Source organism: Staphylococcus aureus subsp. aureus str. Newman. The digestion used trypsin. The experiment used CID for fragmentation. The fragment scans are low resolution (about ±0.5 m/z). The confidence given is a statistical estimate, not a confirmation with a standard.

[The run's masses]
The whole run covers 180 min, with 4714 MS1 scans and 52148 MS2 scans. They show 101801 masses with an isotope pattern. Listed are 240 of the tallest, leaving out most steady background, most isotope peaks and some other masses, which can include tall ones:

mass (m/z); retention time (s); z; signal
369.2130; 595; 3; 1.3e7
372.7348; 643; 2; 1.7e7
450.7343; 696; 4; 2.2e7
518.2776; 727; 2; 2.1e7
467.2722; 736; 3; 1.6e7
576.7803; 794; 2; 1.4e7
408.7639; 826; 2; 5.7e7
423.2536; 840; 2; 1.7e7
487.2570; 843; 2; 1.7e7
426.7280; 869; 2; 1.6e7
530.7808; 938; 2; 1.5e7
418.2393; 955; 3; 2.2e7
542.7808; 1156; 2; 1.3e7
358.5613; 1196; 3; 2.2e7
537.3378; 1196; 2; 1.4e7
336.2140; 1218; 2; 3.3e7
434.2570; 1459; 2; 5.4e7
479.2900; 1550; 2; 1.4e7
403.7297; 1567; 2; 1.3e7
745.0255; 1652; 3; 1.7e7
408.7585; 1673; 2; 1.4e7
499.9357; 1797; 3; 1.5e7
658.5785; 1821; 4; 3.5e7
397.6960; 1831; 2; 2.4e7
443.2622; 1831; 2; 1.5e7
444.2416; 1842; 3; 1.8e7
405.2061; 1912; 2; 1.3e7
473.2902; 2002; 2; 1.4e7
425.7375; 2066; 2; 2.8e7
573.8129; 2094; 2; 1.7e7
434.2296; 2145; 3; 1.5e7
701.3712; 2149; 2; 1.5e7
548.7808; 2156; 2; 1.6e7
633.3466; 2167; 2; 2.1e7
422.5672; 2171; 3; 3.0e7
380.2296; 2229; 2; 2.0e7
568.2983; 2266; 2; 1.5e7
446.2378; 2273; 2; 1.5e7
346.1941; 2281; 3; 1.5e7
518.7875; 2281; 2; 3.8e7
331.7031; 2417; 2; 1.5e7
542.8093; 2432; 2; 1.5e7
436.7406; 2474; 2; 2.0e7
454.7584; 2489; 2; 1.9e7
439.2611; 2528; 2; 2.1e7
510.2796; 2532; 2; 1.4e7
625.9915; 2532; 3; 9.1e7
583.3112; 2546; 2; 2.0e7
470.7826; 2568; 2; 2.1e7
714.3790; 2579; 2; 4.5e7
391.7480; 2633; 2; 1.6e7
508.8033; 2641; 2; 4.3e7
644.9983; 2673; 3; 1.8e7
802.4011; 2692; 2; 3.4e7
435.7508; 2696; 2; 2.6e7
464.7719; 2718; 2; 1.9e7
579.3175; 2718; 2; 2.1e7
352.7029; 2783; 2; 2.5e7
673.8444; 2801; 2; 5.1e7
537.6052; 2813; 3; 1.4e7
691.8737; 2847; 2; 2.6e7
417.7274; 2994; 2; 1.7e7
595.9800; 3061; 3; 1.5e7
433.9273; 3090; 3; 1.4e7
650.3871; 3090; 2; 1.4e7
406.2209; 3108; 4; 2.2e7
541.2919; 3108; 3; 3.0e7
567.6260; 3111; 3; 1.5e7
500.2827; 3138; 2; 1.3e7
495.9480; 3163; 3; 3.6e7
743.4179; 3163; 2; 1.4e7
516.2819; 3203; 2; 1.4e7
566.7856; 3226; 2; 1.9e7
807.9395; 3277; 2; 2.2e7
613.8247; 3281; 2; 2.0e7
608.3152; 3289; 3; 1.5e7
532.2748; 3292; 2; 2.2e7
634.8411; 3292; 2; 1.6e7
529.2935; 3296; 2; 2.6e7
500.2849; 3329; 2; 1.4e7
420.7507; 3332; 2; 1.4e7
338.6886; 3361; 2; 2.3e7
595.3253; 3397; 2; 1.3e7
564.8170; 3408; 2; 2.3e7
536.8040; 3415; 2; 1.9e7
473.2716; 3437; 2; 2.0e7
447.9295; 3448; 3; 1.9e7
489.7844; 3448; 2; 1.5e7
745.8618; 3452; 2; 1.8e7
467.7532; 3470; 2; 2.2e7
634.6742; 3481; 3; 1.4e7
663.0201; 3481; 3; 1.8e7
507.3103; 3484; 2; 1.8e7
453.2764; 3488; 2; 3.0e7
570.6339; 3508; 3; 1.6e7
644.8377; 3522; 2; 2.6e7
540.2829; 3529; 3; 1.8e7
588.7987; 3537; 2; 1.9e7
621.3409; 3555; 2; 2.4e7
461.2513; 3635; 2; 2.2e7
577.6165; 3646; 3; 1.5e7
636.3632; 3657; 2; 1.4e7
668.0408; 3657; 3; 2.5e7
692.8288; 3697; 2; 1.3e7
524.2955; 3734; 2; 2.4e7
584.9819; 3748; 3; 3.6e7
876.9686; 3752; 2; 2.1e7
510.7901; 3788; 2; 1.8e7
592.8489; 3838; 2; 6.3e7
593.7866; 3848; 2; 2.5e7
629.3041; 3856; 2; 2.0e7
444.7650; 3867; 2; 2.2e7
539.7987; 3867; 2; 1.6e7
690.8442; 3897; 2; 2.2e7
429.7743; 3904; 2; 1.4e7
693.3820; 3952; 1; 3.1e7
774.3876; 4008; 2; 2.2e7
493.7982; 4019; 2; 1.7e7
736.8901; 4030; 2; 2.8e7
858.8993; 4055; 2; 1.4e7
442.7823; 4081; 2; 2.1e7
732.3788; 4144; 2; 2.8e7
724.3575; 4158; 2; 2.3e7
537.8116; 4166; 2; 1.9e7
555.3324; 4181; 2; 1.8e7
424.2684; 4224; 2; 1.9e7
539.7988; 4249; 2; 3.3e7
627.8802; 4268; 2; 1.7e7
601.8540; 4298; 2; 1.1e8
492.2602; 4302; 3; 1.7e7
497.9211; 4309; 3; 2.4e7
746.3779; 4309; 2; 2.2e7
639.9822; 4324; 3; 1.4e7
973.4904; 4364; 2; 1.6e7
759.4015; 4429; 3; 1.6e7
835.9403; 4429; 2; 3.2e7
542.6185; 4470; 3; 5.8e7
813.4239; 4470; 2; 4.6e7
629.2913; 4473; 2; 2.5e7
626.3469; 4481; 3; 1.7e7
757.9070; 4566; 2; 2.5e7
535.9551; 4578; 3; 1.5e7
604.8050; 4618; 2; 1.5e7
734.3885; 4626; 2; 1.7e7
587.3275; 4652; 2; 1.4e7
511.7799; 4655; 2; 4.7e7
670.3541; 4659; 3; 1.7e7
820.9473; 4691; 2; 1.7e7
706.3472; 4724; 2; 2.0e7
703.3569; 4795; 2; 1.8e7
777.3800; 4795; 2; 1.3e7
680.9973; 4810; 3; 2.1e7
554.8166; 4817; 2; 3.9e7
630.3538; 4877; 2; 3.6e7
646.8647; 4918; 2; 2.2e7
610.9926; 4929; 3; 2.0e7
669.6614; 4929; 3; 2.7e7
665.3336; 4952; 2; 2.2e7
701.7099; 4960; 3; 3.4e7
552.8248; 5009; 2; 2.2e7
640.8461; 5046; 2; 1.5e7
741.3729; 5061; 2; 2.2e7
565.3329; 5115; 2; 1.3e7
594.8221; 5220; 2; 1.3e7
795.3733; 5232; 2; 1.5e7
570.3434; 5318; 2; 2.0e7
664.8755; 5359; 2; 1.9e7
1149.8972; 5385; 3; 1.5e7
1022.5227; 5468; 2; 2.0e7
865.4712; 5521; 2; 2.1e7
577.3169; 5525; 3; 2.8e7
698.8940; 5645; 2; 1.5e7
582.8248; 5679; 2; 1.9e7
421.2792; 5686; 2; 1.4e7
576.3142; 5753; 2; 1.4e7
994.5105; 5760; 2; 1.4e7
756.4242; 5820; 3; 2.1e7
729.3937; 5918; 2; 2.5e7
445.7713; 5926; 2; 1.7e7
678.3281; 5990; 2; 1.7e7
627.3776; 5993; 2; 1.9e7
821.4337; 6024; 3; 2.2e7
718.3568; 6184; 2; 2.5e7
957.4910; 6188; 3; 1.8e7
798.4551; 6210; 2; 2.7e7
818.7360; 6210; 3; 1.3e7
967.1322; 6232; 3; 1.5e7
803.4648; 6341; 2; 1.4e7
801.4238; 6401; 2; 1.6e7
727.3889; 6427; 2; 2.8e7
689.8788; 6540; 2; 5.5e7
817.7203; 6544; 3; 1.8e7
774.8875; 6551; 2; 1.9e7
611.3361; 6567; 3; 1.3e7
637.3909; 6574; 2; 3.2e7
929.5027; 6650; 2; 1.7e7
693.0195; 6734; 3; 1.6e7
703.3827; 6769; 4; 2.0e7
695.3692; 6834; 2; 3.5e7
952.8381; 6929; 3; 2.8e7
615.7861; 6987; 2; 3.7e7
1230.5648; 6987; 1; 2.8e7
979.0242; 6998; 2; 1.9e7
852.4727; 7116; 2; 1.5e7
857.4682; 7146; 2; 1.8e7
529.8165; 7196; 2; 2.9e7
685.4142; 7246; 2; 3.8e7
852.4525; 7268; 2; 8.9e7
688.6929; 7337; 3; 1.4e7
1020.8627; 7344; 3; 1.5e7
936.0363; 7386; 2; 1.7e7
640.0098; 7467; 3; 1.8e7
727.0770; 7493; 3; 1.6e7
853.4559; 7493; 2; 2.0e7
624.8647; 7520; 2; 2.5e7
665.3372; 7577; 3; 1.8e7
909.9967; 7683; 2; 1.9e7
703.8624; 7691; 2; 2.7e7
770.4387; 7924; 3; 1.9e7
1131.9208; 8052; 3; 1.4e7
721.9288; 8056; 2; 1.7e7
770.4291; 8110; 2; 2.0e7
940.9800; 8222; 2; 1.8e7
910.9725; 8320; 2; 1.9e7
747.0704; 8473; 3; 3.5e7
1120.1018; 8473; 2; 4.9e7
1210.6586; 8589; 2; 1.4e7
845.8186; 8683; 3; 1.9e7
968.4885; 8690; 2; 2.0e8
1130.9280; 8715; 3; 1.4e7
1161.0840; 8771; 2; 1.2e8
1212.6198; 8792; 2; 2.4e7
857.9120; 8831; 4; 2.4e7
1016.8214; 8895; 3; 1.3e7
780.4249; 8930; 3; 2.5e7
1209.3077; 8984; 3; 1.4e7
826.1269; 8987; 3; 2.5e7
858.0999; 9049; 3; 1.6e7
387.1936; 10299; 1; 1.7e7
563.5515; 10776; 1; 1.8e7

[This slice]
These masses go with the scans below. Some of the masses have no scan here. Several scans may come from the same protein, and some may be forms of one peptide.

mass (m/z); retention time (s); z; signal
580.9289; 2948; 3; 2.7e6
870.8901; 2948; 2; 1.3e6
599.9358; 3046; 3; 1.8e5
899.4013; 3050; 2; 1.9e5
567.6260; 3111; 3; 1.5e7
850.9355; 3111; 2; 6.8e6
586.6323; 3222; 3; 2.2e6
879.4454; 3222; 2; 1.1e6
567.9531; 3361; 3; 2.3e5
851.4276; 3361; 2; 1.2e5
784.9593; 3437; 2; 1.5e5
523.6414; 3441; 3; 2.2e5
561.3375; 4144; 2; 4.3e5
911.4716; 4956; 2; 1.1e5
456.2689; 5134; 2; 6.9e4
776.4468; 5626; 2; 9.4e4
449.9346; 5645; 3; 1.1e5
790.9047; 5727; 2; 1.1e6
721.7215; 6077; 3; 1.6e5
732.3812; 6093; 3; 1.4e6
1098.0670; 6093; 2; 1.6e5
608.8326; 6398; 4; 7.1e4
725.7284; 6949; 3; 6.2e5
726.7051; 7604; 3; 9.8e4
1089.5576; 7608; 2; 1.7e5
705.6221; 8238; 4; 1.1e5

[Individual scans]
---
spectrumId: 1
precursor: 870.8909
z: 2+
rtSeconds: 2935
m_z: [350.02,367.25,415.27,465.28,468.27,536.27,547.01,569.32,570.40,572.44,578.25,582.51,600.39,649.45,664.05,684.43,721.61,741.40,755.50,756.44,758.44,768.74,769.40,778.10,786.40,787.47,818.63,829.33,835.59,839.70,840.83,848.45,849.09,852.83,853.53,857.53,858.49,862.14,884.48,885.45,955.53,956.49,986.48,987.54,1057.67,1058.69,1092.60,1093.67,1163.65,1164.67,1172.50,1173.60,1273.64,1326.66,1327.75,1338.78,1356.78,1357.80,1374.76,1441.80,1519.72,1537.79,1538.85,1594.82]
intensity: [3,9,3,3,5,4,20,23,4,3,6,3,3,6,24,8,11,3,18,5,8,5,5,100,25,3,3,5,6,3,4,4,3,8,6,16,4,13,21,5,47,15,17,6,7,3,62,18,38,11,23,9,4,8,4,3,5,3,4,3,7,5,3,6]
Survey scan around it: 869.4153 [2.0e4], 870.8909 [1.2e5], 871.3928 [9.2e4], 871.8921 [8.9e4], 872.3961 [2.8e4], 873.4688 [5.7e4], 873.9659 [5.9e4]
Proposed sequence: ADIDYAHAEADTTYGK (prob. 99%)
Source protein: Small ribosomal subunit protein uS3 (rpsC, A6QJ86)
Matched peaks: {"367.25": "y3", "468.27": "y4", "569.32": "y5", "684.43": "y6", "755.50": "y7", "884.48": "y8", "955.53": "y9", "1092.60": "y10", "547.01": "y10++", "1163.65": "y11", "582.51": "y11++", "1326.66": "y12", "664.05": "y12++", "1441.80": "y13", "721.61": "y13++", "778.10": "y14++", "835.59": "y15++", "415.27": "b4", "578.25": "b5", "649.45": "b6", "786.40": "b7", "857.53": "b8", "986.48": "b9", "1057.67": "b10", "1172.50": "b11", "1273.64": "b12", "1374.76": "b13", "1594.82": "b15", "1356.78": "b13-H2O", "1519.72": "b14-H2O", "758.44": "a7", "862.14": "precursor-H2O++", "570.40": "y5 iso1", "756.44": "y7 iso1", "787.47": "b7 iso1", "858.49": "b8 iso1", "885.45": "y8 iso1", "956.49": "y9 iso1", "987.54": "b9 iso1", "1058.69": "b10 iso1", "1093.67": "y10 iso1", "1164.67": "y11 iso1", "1173.60": "b11 iso1", "1327.75": "y12 iso1", "1357.80": "b13-H2O iso1"}

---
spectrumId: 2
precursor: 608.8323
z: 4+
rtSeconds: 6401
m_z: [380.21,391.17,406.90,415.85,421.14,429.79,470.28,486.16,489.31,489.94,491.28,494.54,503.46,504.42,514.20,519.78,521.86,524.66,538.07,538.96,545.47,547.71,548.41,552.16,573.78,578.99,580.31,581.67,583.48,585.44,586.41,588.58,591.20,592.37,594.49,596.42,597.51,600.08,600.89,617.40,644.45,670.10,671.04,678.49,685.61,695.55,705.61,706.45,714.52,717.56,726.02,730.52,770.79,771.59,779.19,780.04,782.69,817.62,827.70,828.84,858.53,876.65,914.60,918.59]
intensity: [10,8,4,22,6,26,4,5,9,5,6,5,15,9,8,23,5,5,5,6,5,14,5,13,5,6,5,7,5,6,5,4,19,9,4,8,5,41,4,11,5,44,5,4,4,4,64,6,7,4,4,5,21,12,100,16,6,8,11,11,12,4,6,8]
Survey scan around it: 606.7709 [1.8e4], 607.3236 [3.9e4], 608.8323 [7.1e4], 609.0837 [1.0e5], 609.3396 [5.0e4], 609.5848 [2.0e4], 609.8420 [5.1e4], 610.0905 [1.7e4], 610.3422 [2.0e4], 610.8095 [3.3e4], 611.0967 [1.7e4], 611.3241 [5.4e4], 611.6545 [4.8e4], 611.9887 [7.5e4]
Proposed sequence: EKKIDYVFADELLSHVSPTIK (prob. 99%)
Source protein: Formimidoylglutamase (hutG, A6QJH5)
Matched peaks: {"644.45": "y6", "391.17": "y7++", "705.61": "y13++", "779.19": "y14++", "519.78": "y14+++", "828.84": "y15++", "858.53": "b7-H2O", "547.71": "y10++ or b9++", "596.42": "b5-H2O or b10-H2O++", "670.10": "y12++ or b11++"}

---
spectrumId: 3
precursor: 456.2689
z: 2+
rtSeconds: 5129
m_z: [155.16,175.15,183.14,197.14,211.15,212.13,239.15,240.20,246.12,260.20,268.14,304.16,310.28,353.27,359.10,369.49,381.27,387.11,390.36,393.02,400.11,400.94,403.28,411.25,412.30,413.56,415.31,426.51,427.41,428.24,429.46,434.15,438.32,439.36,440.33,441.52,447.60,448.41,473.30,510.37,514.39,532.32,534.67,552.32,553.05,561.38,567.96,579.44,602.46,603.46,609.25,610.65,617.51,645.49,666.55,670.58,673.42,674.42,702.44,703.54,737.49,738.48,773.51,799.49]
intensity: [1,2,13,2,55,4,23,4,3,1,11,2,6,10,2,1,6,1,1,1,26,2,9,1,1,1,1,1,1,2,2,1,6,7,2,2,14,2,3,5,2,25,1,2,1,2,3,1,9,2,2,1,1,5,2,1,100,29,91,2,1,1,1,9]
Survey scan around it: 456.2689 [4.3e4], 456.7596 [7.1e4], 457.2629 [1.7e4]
Proposed sequence: [+26.0157]-LVAENIAR (prob. 85%)
Source protein: Small ribosomal subunit protein uS3 (rpsC, A6QJ86)
Matched peaks: {"246.12": "y2", "473.30": "y4", "602.46": "y5", "673.42": "y6", "239.15": "b2", "310.28": "b3", "439.36": "b4", "666.55": "b6", "211.15": "a2", "447.60": "precursor-H2O++", "440.33": "b4 iso1", "603.46": "y5 iso1", "674.42": "y6 iso1"}

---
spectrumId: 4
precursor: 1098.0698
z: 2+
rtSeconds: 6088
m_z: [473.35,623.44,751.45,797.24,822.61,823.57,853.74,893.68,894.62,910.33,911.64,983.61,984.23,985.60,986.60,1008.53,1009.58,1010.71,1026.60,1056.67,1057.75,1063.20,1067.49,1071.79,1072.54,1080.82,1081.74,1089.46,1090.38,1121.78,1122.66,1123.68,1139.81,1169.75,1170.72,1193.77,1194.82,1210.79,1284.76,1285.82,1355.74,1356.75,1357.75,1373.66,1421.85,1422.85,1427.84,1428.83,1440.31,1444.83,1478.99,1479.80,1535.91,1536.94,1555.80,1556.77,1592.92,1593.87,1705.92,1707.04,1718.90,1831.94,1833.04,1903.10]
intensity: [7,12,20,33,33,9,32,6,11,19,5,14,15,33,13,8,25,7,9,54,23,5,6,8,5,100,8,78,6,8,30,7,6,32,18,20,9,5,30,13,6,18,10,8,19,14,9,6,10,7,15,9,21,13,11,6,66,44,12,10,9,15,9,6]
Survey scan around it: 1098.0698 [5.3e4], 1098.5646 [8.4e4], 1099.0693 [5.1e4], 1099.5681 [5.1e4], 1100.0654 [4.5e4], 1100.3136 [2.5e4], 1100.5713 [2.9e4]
Proposed sequence: QTFLLGGGHDIAYAQYLATR (prob. 99%)
Source protein: Formimidoylglutamase (hutG, A6QJH5)
Matched peaks: {"623.44": "y5", "751.45": "y6", "822.61": "y7", "985.60": "y8", "1056.67": "y9", "1169.75": "y10", "1284.76": "y11", "1421.85": "y12", "1478.99": "y13", "1535.91": "y14", "1592.92": "y15", "797.24": "y15++", "1705.92": "y16", "853.74": "y16++", "910.33": "y17++", "983.61": "y18++", "911.64": "b9", "1026.60": "b10", "1139.81": "b11", "1210.79": "b12", "1373.66": "b13", "1444.83": "b14", "473.35": "b4-NH3", "893.68": "b9-H2O", "894.62": "b9-NH3", "1008.53": "b10-H2O", "1009.58": "b10-NH3", "1121.78": "b11-H2O", "1122.66": "b11-NH3", "1193.77": "b12-NH3", "1355.74": "b13-H2O", "1356.75": "b13-NH3", "1427.84": "b14-NH3", "1555.80": "b15-NH3", "1718.90": "b16-NH3", "1831.94": "b17-NH3", "1903.10": "b18-NH3", "1089.46": "precursor-H2O++", "823.57": "y7 iso1", "986.60": "y8 iso1", "1010.71": "b10-NH3 iso1", "1057.75": "y9 iso1", "1123.68": "b11-NH3 iso1", "1170.72": "y10 iso1", "1194.82": "b12-NH3 iso1", "1285.82": "y11 iso1", "1357.75": "b13-NH3 iso1", "1422.85": "y12 iso1", "1428.83": "b14-NH3 iso1", "1479.80": "y13 iso1", "1536.94": "y14 iso1", "1556.77": "b15-NH3 iso1", "1593.87": "y15 iso1", "1707.04": "y16 iso1", "1833.04": "b17-NH3 iso1"}

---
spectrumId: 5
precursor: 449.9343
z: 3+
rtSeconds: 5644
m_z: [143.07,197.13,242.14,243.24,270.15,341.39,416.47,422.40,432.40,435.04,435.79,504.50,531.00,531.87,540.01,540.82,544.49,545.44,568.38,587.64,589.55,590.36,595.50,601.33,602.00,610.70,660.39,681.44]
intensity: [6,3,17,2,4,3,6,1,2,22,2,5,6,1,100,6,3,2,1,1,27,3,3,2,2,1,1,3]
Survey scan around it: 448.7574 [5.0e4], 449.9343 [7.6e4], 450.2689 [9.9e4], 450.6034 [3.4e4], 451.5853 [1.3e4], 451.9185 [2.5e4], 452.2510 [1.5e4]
Proposed sequence: [+57.0215]-LVANLVHHFLK (prob. 85%)
Source protein: Formimidoylglutamase (hutG, A6QJH5)
Matched peaks: {"544.49": "y4", "681.44": "y5", "504.50": "y8++", "540.01": "y9++", "589.55": "y10++", "270.15": "b2", "568.38": "b5", "601.33": "b10++", "143.07": "a1", "242.14": "a2 or y2-H2O"}

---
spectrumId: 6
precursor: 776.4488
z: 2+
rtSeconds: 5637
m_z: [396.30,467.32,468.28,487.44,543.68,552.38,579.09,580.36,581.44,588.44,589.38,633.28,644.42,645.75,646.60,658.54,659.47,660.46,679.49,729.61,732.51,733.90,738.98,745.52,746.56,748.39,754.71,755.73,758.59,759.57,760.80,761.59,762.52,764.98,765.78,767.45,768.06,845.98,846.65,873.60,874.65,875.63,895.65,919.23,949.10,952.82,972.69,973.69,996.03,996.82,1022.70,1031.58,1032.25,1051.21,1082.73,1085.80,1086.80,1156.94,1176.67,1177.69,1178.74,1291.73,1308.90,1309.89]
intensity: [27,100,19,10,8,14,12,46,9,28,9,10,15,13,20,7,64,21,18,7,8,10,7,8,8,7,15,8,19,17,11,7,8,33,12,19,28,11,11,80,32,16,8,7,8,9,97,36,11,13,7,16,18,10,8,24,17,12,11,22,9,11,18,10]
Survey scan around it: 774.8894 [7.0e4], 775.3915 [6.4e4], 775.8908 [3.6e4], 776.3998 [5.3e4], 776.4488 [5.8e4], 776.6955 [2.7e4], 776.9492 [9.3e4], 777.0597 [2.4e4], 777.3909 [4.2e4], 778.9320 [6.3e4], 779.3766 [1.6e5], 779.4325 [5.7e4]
Proposed sequence: [-17.0265]-QVGQAIVTIATSRPK (prob. 99%)
Source protein: UPF0340 protein NWMN_2018 (NWMN_2018, A6QIV8) (or a close relative)
Matched peaks: {"487.44": "y4", "588.44": "y5", "659.47": "y6", "873.60": "y8", "972.69": "y9", "1085.80": "y10", "543.68": "y10++", "579.09": "y11++", "396.30": "b4", "467.32": "b5", "580.36": "b6", "679.49": "b7", "1308.90": "b13", "762.52": "b8-H2O", "1291.73": "b13-NH3", "552.38": "a6", "767.45": "precursor-H2O++", "468.28": "b5 iso1", "581.44": "b6 iso1", "589.38": "y5 iso1", "660.46": "y6 iso1", "874.65": "y8 iso1", "973.69": "y9 iso1", "1086.80": "y10 iso1", "1309.89": "b13 iso1"}

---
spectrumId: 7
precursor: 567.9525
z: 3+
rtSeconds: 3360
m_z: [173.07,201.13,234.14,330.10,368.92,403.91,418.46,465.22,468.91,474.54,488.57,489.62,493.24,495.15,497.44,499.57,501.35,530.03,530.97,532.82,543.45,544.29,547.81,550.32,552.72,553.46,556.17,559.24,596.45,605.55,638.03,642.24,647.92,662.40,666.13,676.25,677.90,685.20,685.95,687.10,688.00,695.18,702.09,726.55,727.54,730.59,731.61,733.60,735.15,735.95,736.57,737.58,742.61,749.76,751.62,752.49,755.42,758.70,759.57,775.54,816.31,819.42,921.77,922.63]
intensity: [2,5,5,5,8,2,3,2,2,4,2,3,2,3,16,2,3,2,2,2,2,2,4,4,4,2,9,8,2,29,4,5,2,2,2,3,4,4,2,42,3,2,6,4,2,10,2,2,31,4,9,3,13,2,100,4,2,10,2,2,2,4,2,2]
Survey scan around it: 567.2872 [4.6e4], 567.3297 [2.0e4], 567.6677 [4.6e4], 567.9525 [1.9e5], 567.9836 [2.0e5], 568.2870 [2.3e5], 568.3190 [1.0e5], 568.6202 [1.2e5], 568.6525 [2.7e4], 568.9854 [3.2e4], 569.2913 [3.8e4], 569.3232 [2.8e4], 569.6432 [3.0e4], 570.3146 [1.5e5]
Proposed sequence: AEQ[+0.9840]YSEGTVPLHTLR (prob. 99%)
Source protein: Small ribosomal subunit protein uS3 (rpsC, A6QJ86)
Matched peaks: {"736.57": "y6", "418.46": "y7++", "497.44": "y9++", "605.55": "y11++", "687.10": "y12++", "751.62": "y13++", "201.13": "b2", "330.10": "b3", "742.61": "y13-H2O++", "173.07": "a2", "737.58": "y6 iso1"}

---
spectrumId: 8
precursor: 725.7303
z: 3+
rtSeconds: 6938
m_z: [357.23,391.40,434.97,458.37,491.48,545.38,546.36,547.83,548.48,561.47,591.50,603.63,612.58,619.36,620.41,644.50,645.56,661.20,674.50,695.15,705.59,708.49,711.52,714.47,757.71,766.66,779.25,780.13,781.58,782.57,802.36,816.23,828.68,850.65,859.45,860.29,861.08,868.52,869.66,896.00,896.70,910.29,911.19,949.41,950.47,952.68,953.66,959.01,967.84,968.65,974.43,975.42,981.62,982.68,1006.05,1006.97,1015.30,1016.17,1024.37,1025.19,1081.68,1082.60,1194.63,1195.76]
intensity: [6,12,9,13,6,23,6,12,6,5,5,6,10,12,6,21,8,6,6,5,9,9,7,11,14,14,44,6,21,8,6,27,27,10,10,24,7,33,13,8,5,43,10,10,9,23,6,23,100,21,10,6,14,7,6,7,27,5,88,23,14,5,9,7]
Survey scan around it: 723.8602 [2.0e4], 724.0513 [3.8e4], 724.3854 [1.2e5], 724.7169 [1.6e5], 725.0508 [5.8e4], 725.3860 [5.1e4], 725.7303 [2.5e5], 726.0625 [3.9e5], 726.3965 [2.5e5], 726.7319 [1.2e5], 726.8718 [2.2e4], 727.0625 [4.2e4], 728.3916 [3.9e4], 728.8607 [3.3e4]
Relative to scan 2, the neutral mass is about 257.13 Da lighter. Recurring here: scan 2's y6, y7++, y13++, y14++ and y15++.
Proposed sequence: KIDYVFADELLSHVSPTIK (prob. 99%)
Source protein: Formimidoylglutamase (hutG, A6QJH5)
Matched peaks: {"458.37": "y4", "545.38": "y5", "644.50": "y6", "781.58": "y7", "391.40": "y7++", "868.52": "y8", "434.97": "y8++", "981.62": "y9", "491.48": "y9++", "547.83": "y10++", "612.58": "y11++", "705.59": "y13++", "779.25": "y14++", "828.68": "y15++", "910.29": "y16++", "967.84": "y17++", "1024.37": "y18++", "357.23": "b3", "619.36": "b5", "952.68": "b8", "1081.68": "b9", "1194.63": "b10", "766.66": "b13++", "816.23": "b14++", "859.45": "b15++", "603.63": "y11-H2O++", "757.71": "b13-H2O++", "850.65": "b15-H2O++ or y8-H2O", "1015.30": "b18++ or y18-H2O++", "546.36": "y5 iso1", "645.56": "y6 iso1", "782.57": "y7 iso1", "869.66": "y8 iso1", "953.66": "b8 iso1", "982.68": "y9 iso1", "1082.60": "b9 iso1", "1195.76": "b10 iso1"}

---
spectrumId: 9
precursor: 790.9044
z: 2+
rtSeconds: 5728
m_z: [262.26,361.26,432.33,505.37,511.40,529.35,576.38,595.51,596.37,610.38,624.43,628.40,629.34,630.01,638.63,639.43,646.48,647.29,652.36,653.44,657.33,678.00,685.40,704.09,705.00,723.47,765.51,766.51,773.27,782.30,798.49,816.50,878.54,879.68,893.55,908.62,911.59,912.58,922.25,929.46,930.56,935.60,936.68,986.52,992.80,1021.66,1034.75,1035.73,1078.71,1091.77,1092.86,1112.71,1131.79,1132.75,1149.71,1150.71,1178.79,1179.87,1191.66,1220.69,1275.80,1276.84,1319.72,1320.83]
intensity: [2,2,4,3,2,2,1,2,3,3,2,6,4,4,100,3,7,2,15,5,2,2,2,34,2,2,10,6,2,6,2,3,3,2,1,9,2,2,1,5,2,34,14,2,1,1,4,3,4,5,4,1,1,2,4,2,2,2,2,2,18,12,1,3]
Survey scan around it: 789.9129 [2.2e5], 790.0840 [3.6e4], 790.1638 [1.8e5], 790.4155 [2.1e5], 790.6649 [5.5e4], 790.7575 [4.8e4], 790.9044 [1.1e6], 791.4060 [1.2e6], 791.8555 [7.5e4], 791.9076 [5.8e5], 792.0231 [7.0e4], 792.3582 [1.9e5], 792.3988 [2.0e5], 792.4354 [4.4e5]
Proposed sequence: SSMPSGVGILGYAVDK (prob. 99%)
Source protein: Formimidoylglutamase (hutG, A6QJH5)
Matched peaks: {"262.26": "y2", "432.33": "y4", "595.51": "y5", "652.36": "y6", "765.51": "y7", "878.54": "y8", "935.60": "y9", "1034.75": "y10", "1091.77": "y11", "1178.79": "y12", "1275.80": "y13", "638.63": "y13++", "704.09": "y14++", "646.48": "b7", "816.50": "b9", "929.46": "b10", "1149.71": "b12", "1220.69": "b13", "628.40": "b7-H2O", "911.59": "b10-H2O", "647.29": "b7 iso1", "653.44": "y6 iso1", "766.51": "y7 iso1", "879.68": "y8 iso1", "912.58": "b10-H2O iso1", "930.56": "b10 iso1", "936.68": "y9 iso1", "1035.73": "y10 iso1", "1092.86": "y11 iso1", "1150.71": "b12 iso1", "1179.87": "y12 iso1", "1276.84": "y13 iso1"}

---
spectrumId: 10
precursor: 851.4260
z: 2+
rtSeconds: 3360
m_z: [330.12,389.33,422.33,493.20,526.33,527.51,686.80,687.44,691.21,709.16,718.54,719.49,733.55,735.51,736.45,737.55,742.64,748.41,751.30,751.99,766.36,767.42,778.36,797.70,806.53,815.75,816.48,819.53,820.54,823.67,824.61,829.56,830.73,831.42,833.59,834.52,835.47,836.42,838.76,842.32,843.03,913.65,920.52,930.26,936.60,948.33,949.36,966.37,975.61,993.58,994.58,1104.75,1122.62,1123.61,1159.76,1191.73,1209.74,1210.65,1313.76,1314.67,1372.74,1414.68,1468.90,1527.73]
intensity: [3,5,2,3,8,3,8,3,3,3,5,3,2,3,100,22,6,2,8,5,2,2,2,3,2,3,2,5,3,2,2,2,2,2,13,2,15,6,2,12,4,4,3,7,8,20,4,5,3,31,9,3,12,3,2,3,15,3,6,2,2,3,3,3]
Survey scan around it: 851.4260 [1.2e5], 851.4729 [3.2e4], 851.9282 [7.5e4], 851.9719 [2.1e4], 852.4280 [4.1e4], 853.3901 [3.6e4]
Same neutral mass as scan 7, in a different charge state and at about the same time. The peaks in common include that scan's b3, y6 and y13++.
Proposed sequence: AEQ[+0.9840]YSEGTVPLHTLR (prob. 98%)
Source protein: Small ribosomal subunit protein uS3 (rpsC, A6QJ86)
Matched peaks: {"389.33": "y3", "526.33": "y4", "736.45": "y6", "835.47": "y7", "936.60": "y8", "993.58": "y9", "1122.62": "y10", "1209.74": "y11", "1372.74": "y12", "751.30": "y13++", "330.12": "b3", "493.20": "b4", "709.16": "b6", "766.36": "b7", "966.37": "b9", "1313.76": "b12", "1414.68": "b13", "1527.73": "b14", "718.54": "y6-H2O", "975.61": "y9-H2O", "1191.73": "y11-H2O", "691.21": "b6-H2O", "748.41": "b7-H2O", "948.33": "b9-H2O", "842.32": "precursor-H2O++", "527.51": "y4 iso1", "737.55": "y6 iso1", "836.42": "y7 iso1", "994.58": "y9 iso1", "1123.61": "y10 iso1", "1210.65": "y11 iso1", "1314.67": "b12 iso1"}

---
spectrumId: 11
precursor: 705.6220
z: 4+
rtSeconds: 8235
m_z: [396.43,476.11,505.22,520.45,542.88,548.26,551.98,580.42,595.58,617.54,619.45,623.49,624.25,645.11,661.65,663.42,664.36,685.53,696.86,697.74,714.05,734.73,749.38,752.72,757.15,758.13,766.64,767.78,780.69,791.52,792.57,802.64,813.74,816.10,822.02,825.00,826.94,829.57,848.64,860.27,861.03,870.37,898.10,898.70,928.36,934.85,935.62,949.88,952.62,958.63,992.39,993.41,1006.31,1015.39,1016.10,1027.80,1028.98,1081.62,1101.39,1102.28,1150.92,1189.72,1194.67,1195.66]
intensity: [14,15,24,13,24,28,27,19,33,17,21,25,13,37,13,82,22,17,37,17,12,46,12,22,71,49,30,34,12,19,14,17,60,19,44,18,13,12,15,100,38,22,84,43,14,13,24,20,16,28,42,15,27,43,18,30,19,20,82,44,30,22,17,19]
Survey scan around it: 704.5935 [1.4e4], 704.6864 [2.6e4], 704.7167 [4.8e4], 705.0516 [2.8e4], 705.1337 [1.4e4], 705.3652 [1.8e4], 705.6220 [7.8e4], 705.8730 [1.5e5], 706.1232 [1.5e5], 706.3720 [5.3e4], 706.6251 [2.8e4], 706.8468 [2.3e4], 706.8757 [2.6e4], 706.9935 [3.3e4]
Against scan 8, this peptide measures about 644.29 Da heavier. Recurring here: that scan's b5, b8, b9, b10 and b14++. Shifted by that mass, divided by the ion's charge: scan 8's y5 to 1189.72 (y10 here), y8++ to 757.15 (y13++ here), y9++ to 813.74 (y14++ here), y10++ to 870.37 (y15++ here), y11++ to 934.85 (y16++ here).
Proposed sequence: KIDYVFADELLSHVSPTIKDMIER (prob. 99%)
Source protein: Formimidoylglutamase (hutG, A6QJH5)
Matched peaks: {"548.26": "y4", "663.42": "y5", "791.52": "y6", "396.43": "y6++", "551.98": "y9++", "1189.72": "y10", "595.58": "y10++", "645.11": "y11++", "757.15": "y13++", "813.74": "y14++", "870.37": "y15++", "934.85": "y16++", "992.39": "y17++", "1027.80": "y18++", "1101.39": "y19++", "734.73": "y19+++", "1150.92": "y20++", "767.78": "y20+++", "822.02": "y21+++", "898.10": "y23+++", "520.45": "b4", "619.45": "b5", "952.62": "b8", "1081.62": "b9", "1194.67": "b10", "816.10": "b14++", "958.63": "b17++", "1015.39": "b18++", "749.38": "b6-NH3", "766.64": "b13++ or b6", "664.36": "y5 iso1"}

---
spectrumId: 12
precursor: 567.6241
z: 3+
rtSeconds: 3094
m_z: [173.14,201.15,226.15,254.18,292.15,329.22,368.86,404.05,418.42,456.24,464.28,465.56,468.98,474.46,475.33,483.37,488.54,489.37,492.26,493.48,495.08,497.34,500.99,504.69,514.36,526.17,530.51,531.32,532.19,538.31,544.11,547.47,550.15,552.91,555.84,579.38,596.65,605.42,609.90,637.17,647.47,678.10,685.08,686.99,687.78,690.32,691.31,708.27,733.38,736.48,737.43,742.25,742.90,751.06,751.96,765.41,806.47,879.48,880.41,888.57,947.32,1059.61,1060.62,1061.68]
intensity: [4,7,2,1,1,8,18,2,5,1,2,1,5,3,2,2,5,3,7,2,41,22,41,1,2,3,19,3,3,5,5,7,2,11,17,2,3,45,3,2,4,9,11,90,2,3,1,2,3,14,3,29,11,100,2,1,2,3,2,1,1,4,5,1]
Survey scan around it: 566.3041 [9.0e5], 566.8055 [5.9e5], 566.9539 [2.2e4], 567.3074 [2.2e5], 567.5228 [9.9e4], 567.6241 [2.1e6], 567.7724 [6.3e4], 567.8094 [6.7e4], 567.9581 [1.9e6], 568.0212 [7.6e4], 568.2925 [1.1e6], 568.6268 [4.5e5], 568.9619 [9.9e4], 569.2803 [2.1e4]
Compared with scan 7, the neutral mass is about 0.99 Da lighter. Shared peaks include scan 7's b2, y6, y7++, y9++, y11++ and y12++.
Proposed sequence: AEQYSEGTVPLHTLR (prob. 99%)
Source protein: Small ribosomal subunit protein uS3 (rpsC, A6QJ86)
Matched peaks: {"526.17": "y4", "736.48": "y6", "368.86": "y6++", "418.42": "y7++", "468.98": "y8++", "497.34": "y9++", "605.42": "y11++", "686.99": "y12++", "751.06": "y13++", "500.99": "y13+++", "201.15": "b2", "329.22": "b3", "492.26": "b4", "708.27": "b6", "765.41": "b7", "552.91": "y10-H2O++", "678.10": "y12-H2O++", "495.08": "y13-H2O+++", "690.32": "b6-H2O", "173.14": "a2", "742.25": "y13-H2O++ or y13-NH3++", "691.31": "b6-H2O iso1", "737.43": "y6 iso1"}

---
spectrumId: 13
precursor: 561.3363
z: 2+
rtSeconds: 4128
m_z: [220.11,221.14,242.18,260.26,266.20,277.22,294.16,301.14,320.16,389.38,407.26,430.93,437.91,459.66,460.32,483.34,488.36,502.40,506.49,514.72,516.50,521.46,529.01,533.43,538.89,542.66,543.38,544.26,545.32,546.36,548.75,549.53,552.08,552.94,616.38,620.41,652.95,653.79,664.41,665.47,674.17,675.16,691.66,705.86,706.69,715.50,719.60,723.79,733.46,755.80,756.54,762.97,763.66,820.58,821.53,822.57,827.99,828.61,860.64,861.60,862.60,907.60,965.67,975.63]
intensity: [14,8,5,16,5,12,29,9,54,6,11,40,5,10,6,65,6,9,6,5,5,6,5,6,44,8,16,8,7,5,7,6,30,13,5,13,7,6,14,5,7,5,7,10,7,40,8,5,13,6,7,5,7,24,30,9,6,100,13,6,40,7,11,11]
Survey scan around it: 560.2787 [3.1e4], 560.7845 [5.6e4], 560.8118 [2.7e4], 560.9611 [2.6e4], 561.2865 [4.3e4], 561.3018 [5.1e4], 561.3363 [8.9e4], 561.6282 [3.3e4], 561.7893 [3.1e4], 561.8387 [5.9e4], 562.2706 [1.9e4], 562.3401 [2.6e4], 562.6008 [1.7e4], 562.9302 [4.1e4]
Proposed sequence: [+57.0215]-VHINVIEIK (prob. 80%)
Source protein: Small ribosomal subunit protein uS3 (rpsC, A6QJ86), if the peptide is right
Matched peaks: {"260.26": "y2", "502.40": "y4", "715.50": "y6", "828.61": "y7", "965.67": "y8", "483.34": "y8++", "294.16": "b2", "407.26": "b3", "521.46": "b4", "620.41": "b5", "733.46": "b6", "862.60": "b7", "975.63": "b8", "277.22": "b2-NH3", "266.20": "a2", "552.08": "precursor-H2O++"}

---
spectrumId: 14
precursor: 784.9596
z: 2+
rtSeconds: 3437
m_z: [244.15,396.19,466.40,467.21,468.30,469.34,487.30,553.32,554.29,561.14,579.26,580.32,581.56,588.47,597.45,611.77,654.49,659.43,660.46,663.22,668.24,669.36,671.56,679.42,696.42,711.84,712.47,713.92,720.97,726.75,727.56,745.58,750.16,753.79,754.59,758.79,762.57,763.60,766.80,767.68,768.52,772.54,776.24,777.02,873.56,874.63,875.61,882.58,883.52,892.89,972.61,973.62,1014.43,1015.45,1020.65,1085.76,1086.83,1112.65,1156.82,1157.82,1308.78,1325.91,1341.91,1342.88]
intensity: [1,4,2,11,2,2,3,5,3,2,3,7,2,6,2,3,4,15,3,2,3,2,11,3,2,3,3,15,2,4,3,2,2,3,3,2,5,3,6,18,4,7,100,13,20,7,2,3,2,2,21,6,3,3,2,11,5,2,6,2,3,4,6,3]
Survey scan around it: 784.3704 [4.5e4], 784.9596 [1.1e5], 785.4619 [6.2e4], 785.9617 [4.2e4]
Relative to scan 6, this peptide measures about 17.02 Da heavier. Recurring here: that scan's y4, y5, y6, y8, y9 and y10. Moved by the same mass: that scan's b6 to 597.45, b7 to 696.42, b13 to 1325.91.
Proposed sequence: QVGQAIVTIATSRPK (prob. 99%)
Source protein: UPF0340 protein NWMN_2018 (NWMN_2018, A6QIV8) (or a close relative)
Matched peaks: {"244.15": "y2", "487.30": "y4", "588.47": "y5", "659.43": "y6", "772.54": "y7", "873.56": "y8", "972.61": "y9", "1085.76": "y10", "1156.82": "y11", "1341.91": "y13", "671.56": "y13++", "720.97": "y14++", "597.45": "b6", "696.42": "b7", "1325.91": "b13", "396.19": "b4-NH3", "466.40": "b5-H2O", "467.21": "b5-NH3", "580.32": "b6-NH3", "679.42": "b7-NH3", "1308.78": "b13-NH3", "882.58": "a9", "776.24": "precursor-H2O++", "468.30": "b5-NH3 iso1", "660.46": "y6 iso1", "874.63": "y8 iso1", "973.62": "y9 iso1", "1086.83": "y10 iso1", "1157.82": "y11 iso1", "1342.88": "y13 iso1"}

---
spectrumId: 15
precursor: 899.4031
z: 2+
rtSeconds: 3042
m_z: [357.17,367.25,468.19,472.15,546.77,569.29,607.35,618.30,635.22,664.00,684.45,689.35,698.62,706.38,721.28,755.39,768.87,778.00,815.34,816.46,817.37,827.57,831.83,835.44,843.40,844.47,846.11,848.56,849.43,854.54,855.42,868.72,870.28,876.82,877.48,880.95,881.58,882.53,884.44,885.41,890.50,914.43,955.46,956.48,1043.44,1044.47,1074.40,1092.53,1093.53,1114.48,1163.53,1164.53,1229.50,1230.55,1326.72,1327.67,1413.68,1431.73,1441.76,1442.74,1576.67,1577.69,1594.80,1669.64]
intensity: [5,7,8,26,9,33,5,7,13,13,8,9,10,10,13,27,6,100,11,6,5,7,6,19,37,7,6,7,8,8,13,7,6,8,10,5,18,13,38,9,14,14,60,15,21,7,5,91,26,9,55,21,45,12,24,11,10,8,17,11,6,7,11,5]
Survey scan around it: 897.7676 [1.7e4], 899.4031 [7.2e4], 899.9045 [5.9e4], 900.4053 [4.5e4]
Compared with scan 1, the neutral mass is about 57.02 Da heavier. Shared peaks include that scan's y10++, y11, y12, y12++, y13, y13++, y14++ and y15++. Shifted by that mass: that scan's b4 to 472.15, b5 to 635.22, b6 to 706.38, b7 to 843.40, b8 to 914.43.
Proposed sequence: [+57.0215]-ADIDYAHAEADTTYGK (prob. 85%)
Source protein: Small ribosomal subunit protein uS3 (rpsC, A6QJ86)
Matched peaks: {"367.25": "y3", "468.19": "y4", "569.29": "y5", "684.45": "y6", "755.39": "y7", "884.44": "y8", "955.46": "y9", "1092.53": "y10", "546.77": "y10++", "1163.53": "y11", "1326.72": "y12", "664.00": "y12++", "1441.76": "y13", "721.28": "y13++", "778.00": "y14++", "1669.64": "y15", "835.44": "y15++", "357.17": "b3", "472.15": "b4", "635.22": "b5", "706.38": "b6", "843.40": "b7", "914.43": "b8", "1043.44": "b9", "1114.48": "b10", "1229.50": "b11", "1431.73": "b13", "1594.80": "b14", "1074.40": "y10-H2O", "768.87": "y14-H2O++", "618.30": "b5-NH3", "689.35": "b6-NH3", "1413.68": "b13-H2O", "1576.67": "b14-H2O", "1577.69": "b14-NH3", "607.35": "a5", "815.34": "a7", "890.50": "precursor-H2O++", "844.47": "b7 iso1", "885.41": "y8 iso1", "956.48": "y9 iso1", "1044.47": "b9 iso1", "1093.53": "y10 iso1", "1164.53": "y11 iso1", "1230.55": "b11 iso1", "1327.67": "y12 iso1", "1442.74": "y13 iso1"}

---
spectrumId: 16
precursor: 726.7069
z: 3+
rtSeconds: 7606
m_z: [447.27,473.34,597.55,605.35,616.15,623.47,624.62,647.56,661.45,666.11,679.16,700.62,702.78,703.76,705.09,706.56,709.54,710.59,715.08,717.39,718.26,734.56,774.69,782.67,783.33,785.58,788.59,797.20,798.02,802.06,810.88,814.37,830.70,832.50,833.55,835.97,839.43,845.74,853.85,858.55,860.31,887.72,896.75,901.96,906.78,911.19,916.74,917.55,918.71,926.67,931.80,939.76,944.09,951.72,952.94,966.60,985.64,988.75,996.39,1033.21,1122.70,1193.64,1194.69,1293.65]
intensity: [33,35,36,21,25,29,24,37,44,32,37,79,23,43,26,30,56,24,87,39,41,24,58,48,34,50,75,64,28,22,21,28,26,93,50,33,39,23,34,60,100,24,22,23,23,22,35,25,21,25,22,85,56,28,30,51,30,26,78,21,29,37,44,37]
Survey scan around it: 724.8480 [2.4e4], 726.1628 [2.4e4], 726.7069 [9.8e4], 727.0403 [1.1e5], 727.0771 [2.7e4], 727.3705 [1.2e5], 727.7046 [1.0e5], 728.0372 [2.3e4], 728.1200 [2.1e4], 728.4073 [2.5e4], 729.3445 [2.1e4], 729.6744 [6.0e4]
Against scan 4, this peptide measures about 17.03 Da lighter. Shared peaks include that scan's y5, y8, y15++ and y16++. Moved by the same mass: scan 4's b11 to 1122.70, b12 to 1193.64.
Proposed sequence: [-17.0265]-QTFLLGGGHDIAYAQYLATR (prob. 95%)
Source protein: Formimidoylglutamase (hutG, A6QJH5)
Matched peaks: {"623.47": "y5", "985.64": "y8", "797.20": "y15++", "853.85": "y16++", "473.34": "b4", "1122.70": "b11", "1193.64": "b12", "597.55": "b12++", "679.16": "b13++", "860.31": "b16++", "916.74": "b17++", "605.35": "y5-H2O"}

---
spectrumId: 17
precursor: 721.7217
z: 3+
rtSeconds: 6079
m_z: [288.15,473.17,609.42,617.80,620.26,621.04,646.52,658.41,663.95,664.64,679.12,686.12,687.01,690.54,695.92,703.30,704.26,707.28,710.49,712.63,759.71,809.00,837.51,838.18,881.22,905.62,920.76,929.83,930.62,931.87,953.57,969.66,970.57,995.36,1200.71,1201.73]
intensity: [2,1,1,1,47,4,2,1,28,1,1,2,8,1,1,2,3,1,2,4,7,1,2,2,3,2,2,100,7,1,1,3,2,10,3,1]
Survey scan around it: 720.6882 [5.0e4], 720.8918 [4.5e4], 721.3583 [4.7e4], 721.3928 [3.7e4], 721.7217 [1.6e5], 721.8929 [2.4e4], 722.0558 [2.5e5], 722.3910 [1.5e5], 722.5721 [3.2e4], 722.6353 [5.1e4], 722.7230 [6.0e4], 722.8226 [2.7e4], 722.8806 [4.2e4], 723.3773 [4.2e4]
Proposed sequence: SSMPSGVGILGYAVDKGVALNK (prob. 90%)
Source protein: Formimidoylglutamase (hutG, A6QJH5)
Matched peaks: {"759.71": "y15++", "837.51": "y17++", "881.22": "y18++", "929.83": "y19++", "620.26": "y19+++", "995.36": "y20++", "663.95": "y20+++", "712.63": "y7-NH3", "687.01": "y21-H2O+++", "288.15": "b3-H2O"}

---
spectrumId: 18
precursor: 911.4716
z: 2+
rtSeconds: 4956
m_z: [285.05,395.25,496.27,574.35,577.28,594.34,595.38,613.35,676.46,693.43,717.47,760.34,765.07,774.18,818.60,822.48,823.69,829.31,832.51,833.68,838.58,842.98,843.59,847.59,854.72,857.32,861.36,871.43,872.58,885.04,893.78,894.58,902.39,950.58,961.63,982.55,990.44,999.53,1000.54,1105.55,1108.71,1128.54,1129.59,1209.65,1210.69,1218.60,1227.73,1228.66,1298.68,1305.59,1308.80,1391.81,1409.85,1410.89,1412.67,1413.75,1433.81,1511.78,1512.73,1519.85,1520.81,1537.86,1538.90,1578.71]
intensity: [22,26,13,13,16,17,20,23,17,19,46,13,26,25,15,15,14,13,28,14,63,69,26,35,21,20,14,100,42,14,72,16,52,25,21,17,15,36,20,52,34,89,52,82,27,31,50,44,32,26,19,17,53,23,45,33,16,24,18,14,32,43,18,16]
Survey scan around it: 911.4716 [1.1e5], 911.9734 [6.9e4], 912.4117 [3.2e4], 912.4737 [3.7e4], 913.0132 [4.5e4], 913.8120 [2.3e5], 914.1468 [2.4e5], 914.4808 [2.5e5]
Proposed sequence: HFQTVTFEDLSKLEK (prob. 99%)
Source protein: Formimidoylglutamase (hutG, A6QJH5)
Matched peaks: {"717.47": "y6", "832.51": "y7", "961.63": "y8", "1108.71": "y9", "1209.65": "y10", "1308.80": "y11", "1409.85": "y12", "1537.86": "y13", "842.98": "y14++", "285.05": "b2", "613.35": "b5", "861.36": "b7", "990.44": "b8", "1105.55": "b9", "1218.60": "b10", "1305.59": "b11", "1433.81": "b12", "774.18": "b13++", "838.58": "b14++", "1391.81": "y12-H2O", "1519.85": "y13-H2O", "395.25": "b3-H2O", "496.27": "b4-H2O", "595.38": "b5-H2O", "902.39": "precursor-H2O++", "833.68": "y7 iso1", "1210.69": "y10 iso1", "1410.89": "y12 iso1", "1538.90": "y13 iso1"}

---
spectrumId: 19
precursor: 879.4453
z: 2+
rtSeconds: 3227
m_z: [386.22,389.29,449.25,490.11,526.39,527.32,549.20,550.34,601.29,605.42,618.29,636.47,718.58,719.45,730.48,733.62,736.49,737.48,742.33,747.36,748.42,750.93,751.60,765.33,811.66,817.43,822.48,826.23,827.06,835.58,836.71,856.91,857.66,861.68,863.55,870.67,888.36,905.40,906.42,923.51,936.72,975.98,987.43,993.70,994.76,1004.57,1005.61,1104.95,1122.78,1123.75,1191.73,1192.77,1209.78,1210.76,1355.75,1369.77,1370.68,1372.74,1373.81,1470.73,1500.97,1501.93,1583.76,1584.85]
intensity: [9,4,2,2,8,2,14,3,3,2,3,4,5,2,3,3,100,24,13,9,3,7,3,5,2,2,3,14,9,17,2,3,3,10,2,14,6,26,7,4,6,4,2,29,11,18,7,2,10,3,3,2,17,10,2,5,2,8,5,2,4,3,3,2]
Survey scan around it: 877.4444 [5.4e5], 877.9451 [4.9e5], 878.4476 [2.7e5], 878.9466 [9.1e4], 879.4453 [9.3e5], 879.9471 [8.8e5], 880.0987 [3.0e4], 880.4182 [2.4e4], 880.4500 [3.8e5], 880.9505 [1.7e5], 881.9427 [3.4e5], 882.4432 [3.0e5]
Against scan 12, the neutral mass is about 57.03 Da heavier. Shared peaks include scan 12's y4, y6 and y13++. Moved by the same mass: that scan's b3 to 386.22, b4 to 549.20, b6 to 765.33, b7 to 822.48.
Proposed sequence: [+57.0215]-AEQYSEGTVPLHTLR (prob. 65%); else AE[+57.0215]QYSEGTVPLHTLR (prob. 5%)
Source protein: Small ribosomal subunit protein uS3 (rpsC, A6QJ86), if the peptide is right
Matched peaks for the leading candidate: {"389.29": "y3", "526.39": "y4", "736.49": "y6", "835.58": "y7", "936.72": "y8", "993.70": "y9", "1122.78": "y10", "1209.78": "y11", "1372.74": "y12", "1500.97": "y13", "750.93": "y13++", "386.22": "b3", "549.20": "b4", "636.47": "b5", "765.33": "b6", "822.48": "b7", "923.51": "b8", "1369.77": "b12", "1470.73": "b13", "1583.76": "b14", "718.58": "y6-H2O", "1191.73": "y11-H2O", "1355.75": "y12-NH3", "618.29": "b5-H2O", "747.36": "b6-H2O", "905.40": "b8-H2O", "1004.57": "b9-H2O", "870.67": "precursor-H2O++", "527.32": "y4 iso1", "550.34": "b4 iso1", "737.48": "y6 iso1", "836.71": "y7 iso1", "994.76": "y9 iso1", "1123.75": "y10 iso1", "1210.76": "y11 iso1", "1370.68": "b12 iso1", "1373.81": "y12 iso1", "1501.93": "y13 iso1", "1584.85": "b14 iso1"}

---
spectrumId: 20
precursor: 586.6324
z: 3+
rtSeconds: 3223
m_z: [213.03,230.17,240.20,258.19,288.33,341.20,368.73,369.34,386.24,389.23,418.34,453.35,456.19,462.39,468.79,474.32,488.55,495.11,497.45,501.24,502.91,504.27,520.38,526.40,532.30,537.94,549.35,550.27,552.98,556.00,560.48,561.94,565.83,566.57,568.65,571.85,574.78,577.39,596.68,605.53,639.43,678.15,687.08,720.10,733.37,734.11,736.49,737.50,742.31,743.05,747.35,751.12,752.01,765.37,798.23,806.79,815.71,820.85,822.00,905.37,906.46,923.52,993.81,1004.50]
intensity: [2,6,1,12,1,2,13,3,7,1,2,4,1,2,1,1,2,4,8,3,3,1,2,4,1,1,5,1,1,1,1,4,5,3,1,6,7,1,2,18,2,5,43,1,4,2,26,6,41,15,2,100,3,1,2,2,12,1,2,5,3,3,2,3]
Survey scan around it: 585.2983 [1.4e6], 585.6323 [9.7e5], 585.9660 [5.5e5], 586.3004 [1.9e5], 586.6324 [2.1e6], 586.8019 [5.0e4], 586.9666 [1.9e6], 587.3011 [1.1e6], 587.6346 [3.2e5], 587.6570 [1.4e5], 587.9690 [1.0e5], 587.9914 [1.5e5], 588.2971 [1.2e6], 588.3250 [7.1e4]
Relative to scan 12, this peptide measures about 57.02 Da heavier. The peaks in common include that scan's y4, y6, y6++, y7++, y9++, y11++, y12++ and y13++. Moved by the same mass: scan 12's b2 to 258.19, b3 to 386.24, b4 to 549.35.
Proposed sequence: [+57.0215]-AEQYSEGTVPLHTLR (prob. 70%); else AE[+57.0215]QYSEGTVPLHTLR (prob. 10%)
Source protein: Small ribosomal subunit protein uS3 (rpsC, A6QJ86), if the peptide is right
Matched peaks for the leading candidate: {"526.40": "y4", "736.49": "y6", "368.73": "y6++", "418.34": "y7++", "497.45": "y9++", "561.94": "y10++", "605.53": "y11++", "687.08": "y12++", "751.12": "y13++", "815.71": "y14++", "258.19": "b2", "386.24": "b3", "549.35": "b4", "923.52": "b8", "453.35": "b8-H2O++", "1004.50": "b9-H2O", "502.91": "b9-H2O++", "230.17": "a2", "550.27": "b4 iso1", "737.50": "y6 iso1"}

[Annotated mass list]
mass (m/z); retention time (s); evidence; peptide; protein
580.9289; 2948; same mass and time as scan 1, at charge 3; ADIDYAHAEADTTYGK; rpsC
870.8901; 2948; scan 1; ADIDYAHAEADTTYGK; rpsC
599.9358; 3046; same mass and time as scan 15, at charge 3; [+57.0215]-ADIDYAHAEADTTYGK; rpsC
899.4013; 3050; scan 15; [+57.0215]-ADIDYAHAEADTTYGK; rpsC
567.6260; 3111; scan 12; AEQYSEGTVPLHTLR; rpsC
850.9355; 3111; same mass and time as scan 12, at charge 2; AEQYSEGTVPLHTLR; rpsC
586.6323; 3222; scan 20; [+57.0215]-AEQYSEGTVPLHTLR (uncertain); rpsC, if the peptide is right
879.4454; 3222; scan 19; [+57.0215]-AEQYSEGTVPLHTLR (uncertain); rpsC, if the peptide is right
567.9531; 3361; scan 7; AEQ[+0.9840]YSEGTVPLHTLR; rpsC
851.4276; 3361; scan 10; AEQ[+0.9840]YSEGTVPLHTLR; rpsC
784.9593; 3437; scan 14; QVGQAIVTIATSRPK; NWMN_2018 (or a close relative)
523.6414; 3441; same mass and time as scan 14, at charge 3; QVGQAIVTIATSRPK; NWMN_2018 (or a close relative)
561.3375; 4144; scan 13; [+57.0215]-VHINVIEIK (uncertain); rpsC, if the peptide is right
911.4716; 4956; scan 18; HFQTVTFEDLSKLEK; hutG
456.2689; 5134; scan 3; [+26.0157]-LVAENIAR; rpsC
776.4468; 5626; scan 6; [-17.0265]-QVGQAIVTIATSRPK; NWMN_2018 (or a close relative)
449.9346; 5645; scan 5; [+57.0215]-LVANLVHHFLK; hutG
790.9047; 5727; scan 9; SSMPSGVGILGYAVDK; hutG
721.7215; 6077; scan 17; SSMPSGVGILGYAVDKGVALNK; hutG
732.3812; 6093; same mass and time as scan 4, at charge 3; QTFLLGGGHDIAYAQYLATR; hutG
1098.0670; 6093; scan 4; QTFLLGGGHDIAYAQYLATR; hutG
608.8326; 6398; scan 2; EKKIDYVFADELLSHVSPTIK; hutG
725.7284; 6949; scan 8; KIDYVFADELLSHVSPTIK; hutG
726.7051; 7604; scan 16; [-17.0265]-QTFLLGGGHDIAYAQYLATR; hutG
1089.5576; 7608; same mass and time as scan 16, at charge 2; [-17.0265]-QTFLLGGGHDIAYAQYLATR; hutG
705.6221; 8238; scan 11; KIDYVFADELLSHVSPTIKDMIER; hutG

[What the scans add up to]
- Scans 1, 3, 7, 10, 12 and 15: 3 peptides of Small ribosomal subunit protein uS3 (rpsC, A6QJ86). These scans cover residues 114-121 and 164-194 of its 217 residues. Scans 13, 19 and 20 may belong here too.
- Scans 2, 4, 5, 8, 9, 11, 16, 17 and 18: 8 peptides of Formimidoylglutamase (hutG, A6QJH5). These scans cover residues 25-61, 122-141, 204-229 and 301-311 of its 311 residues.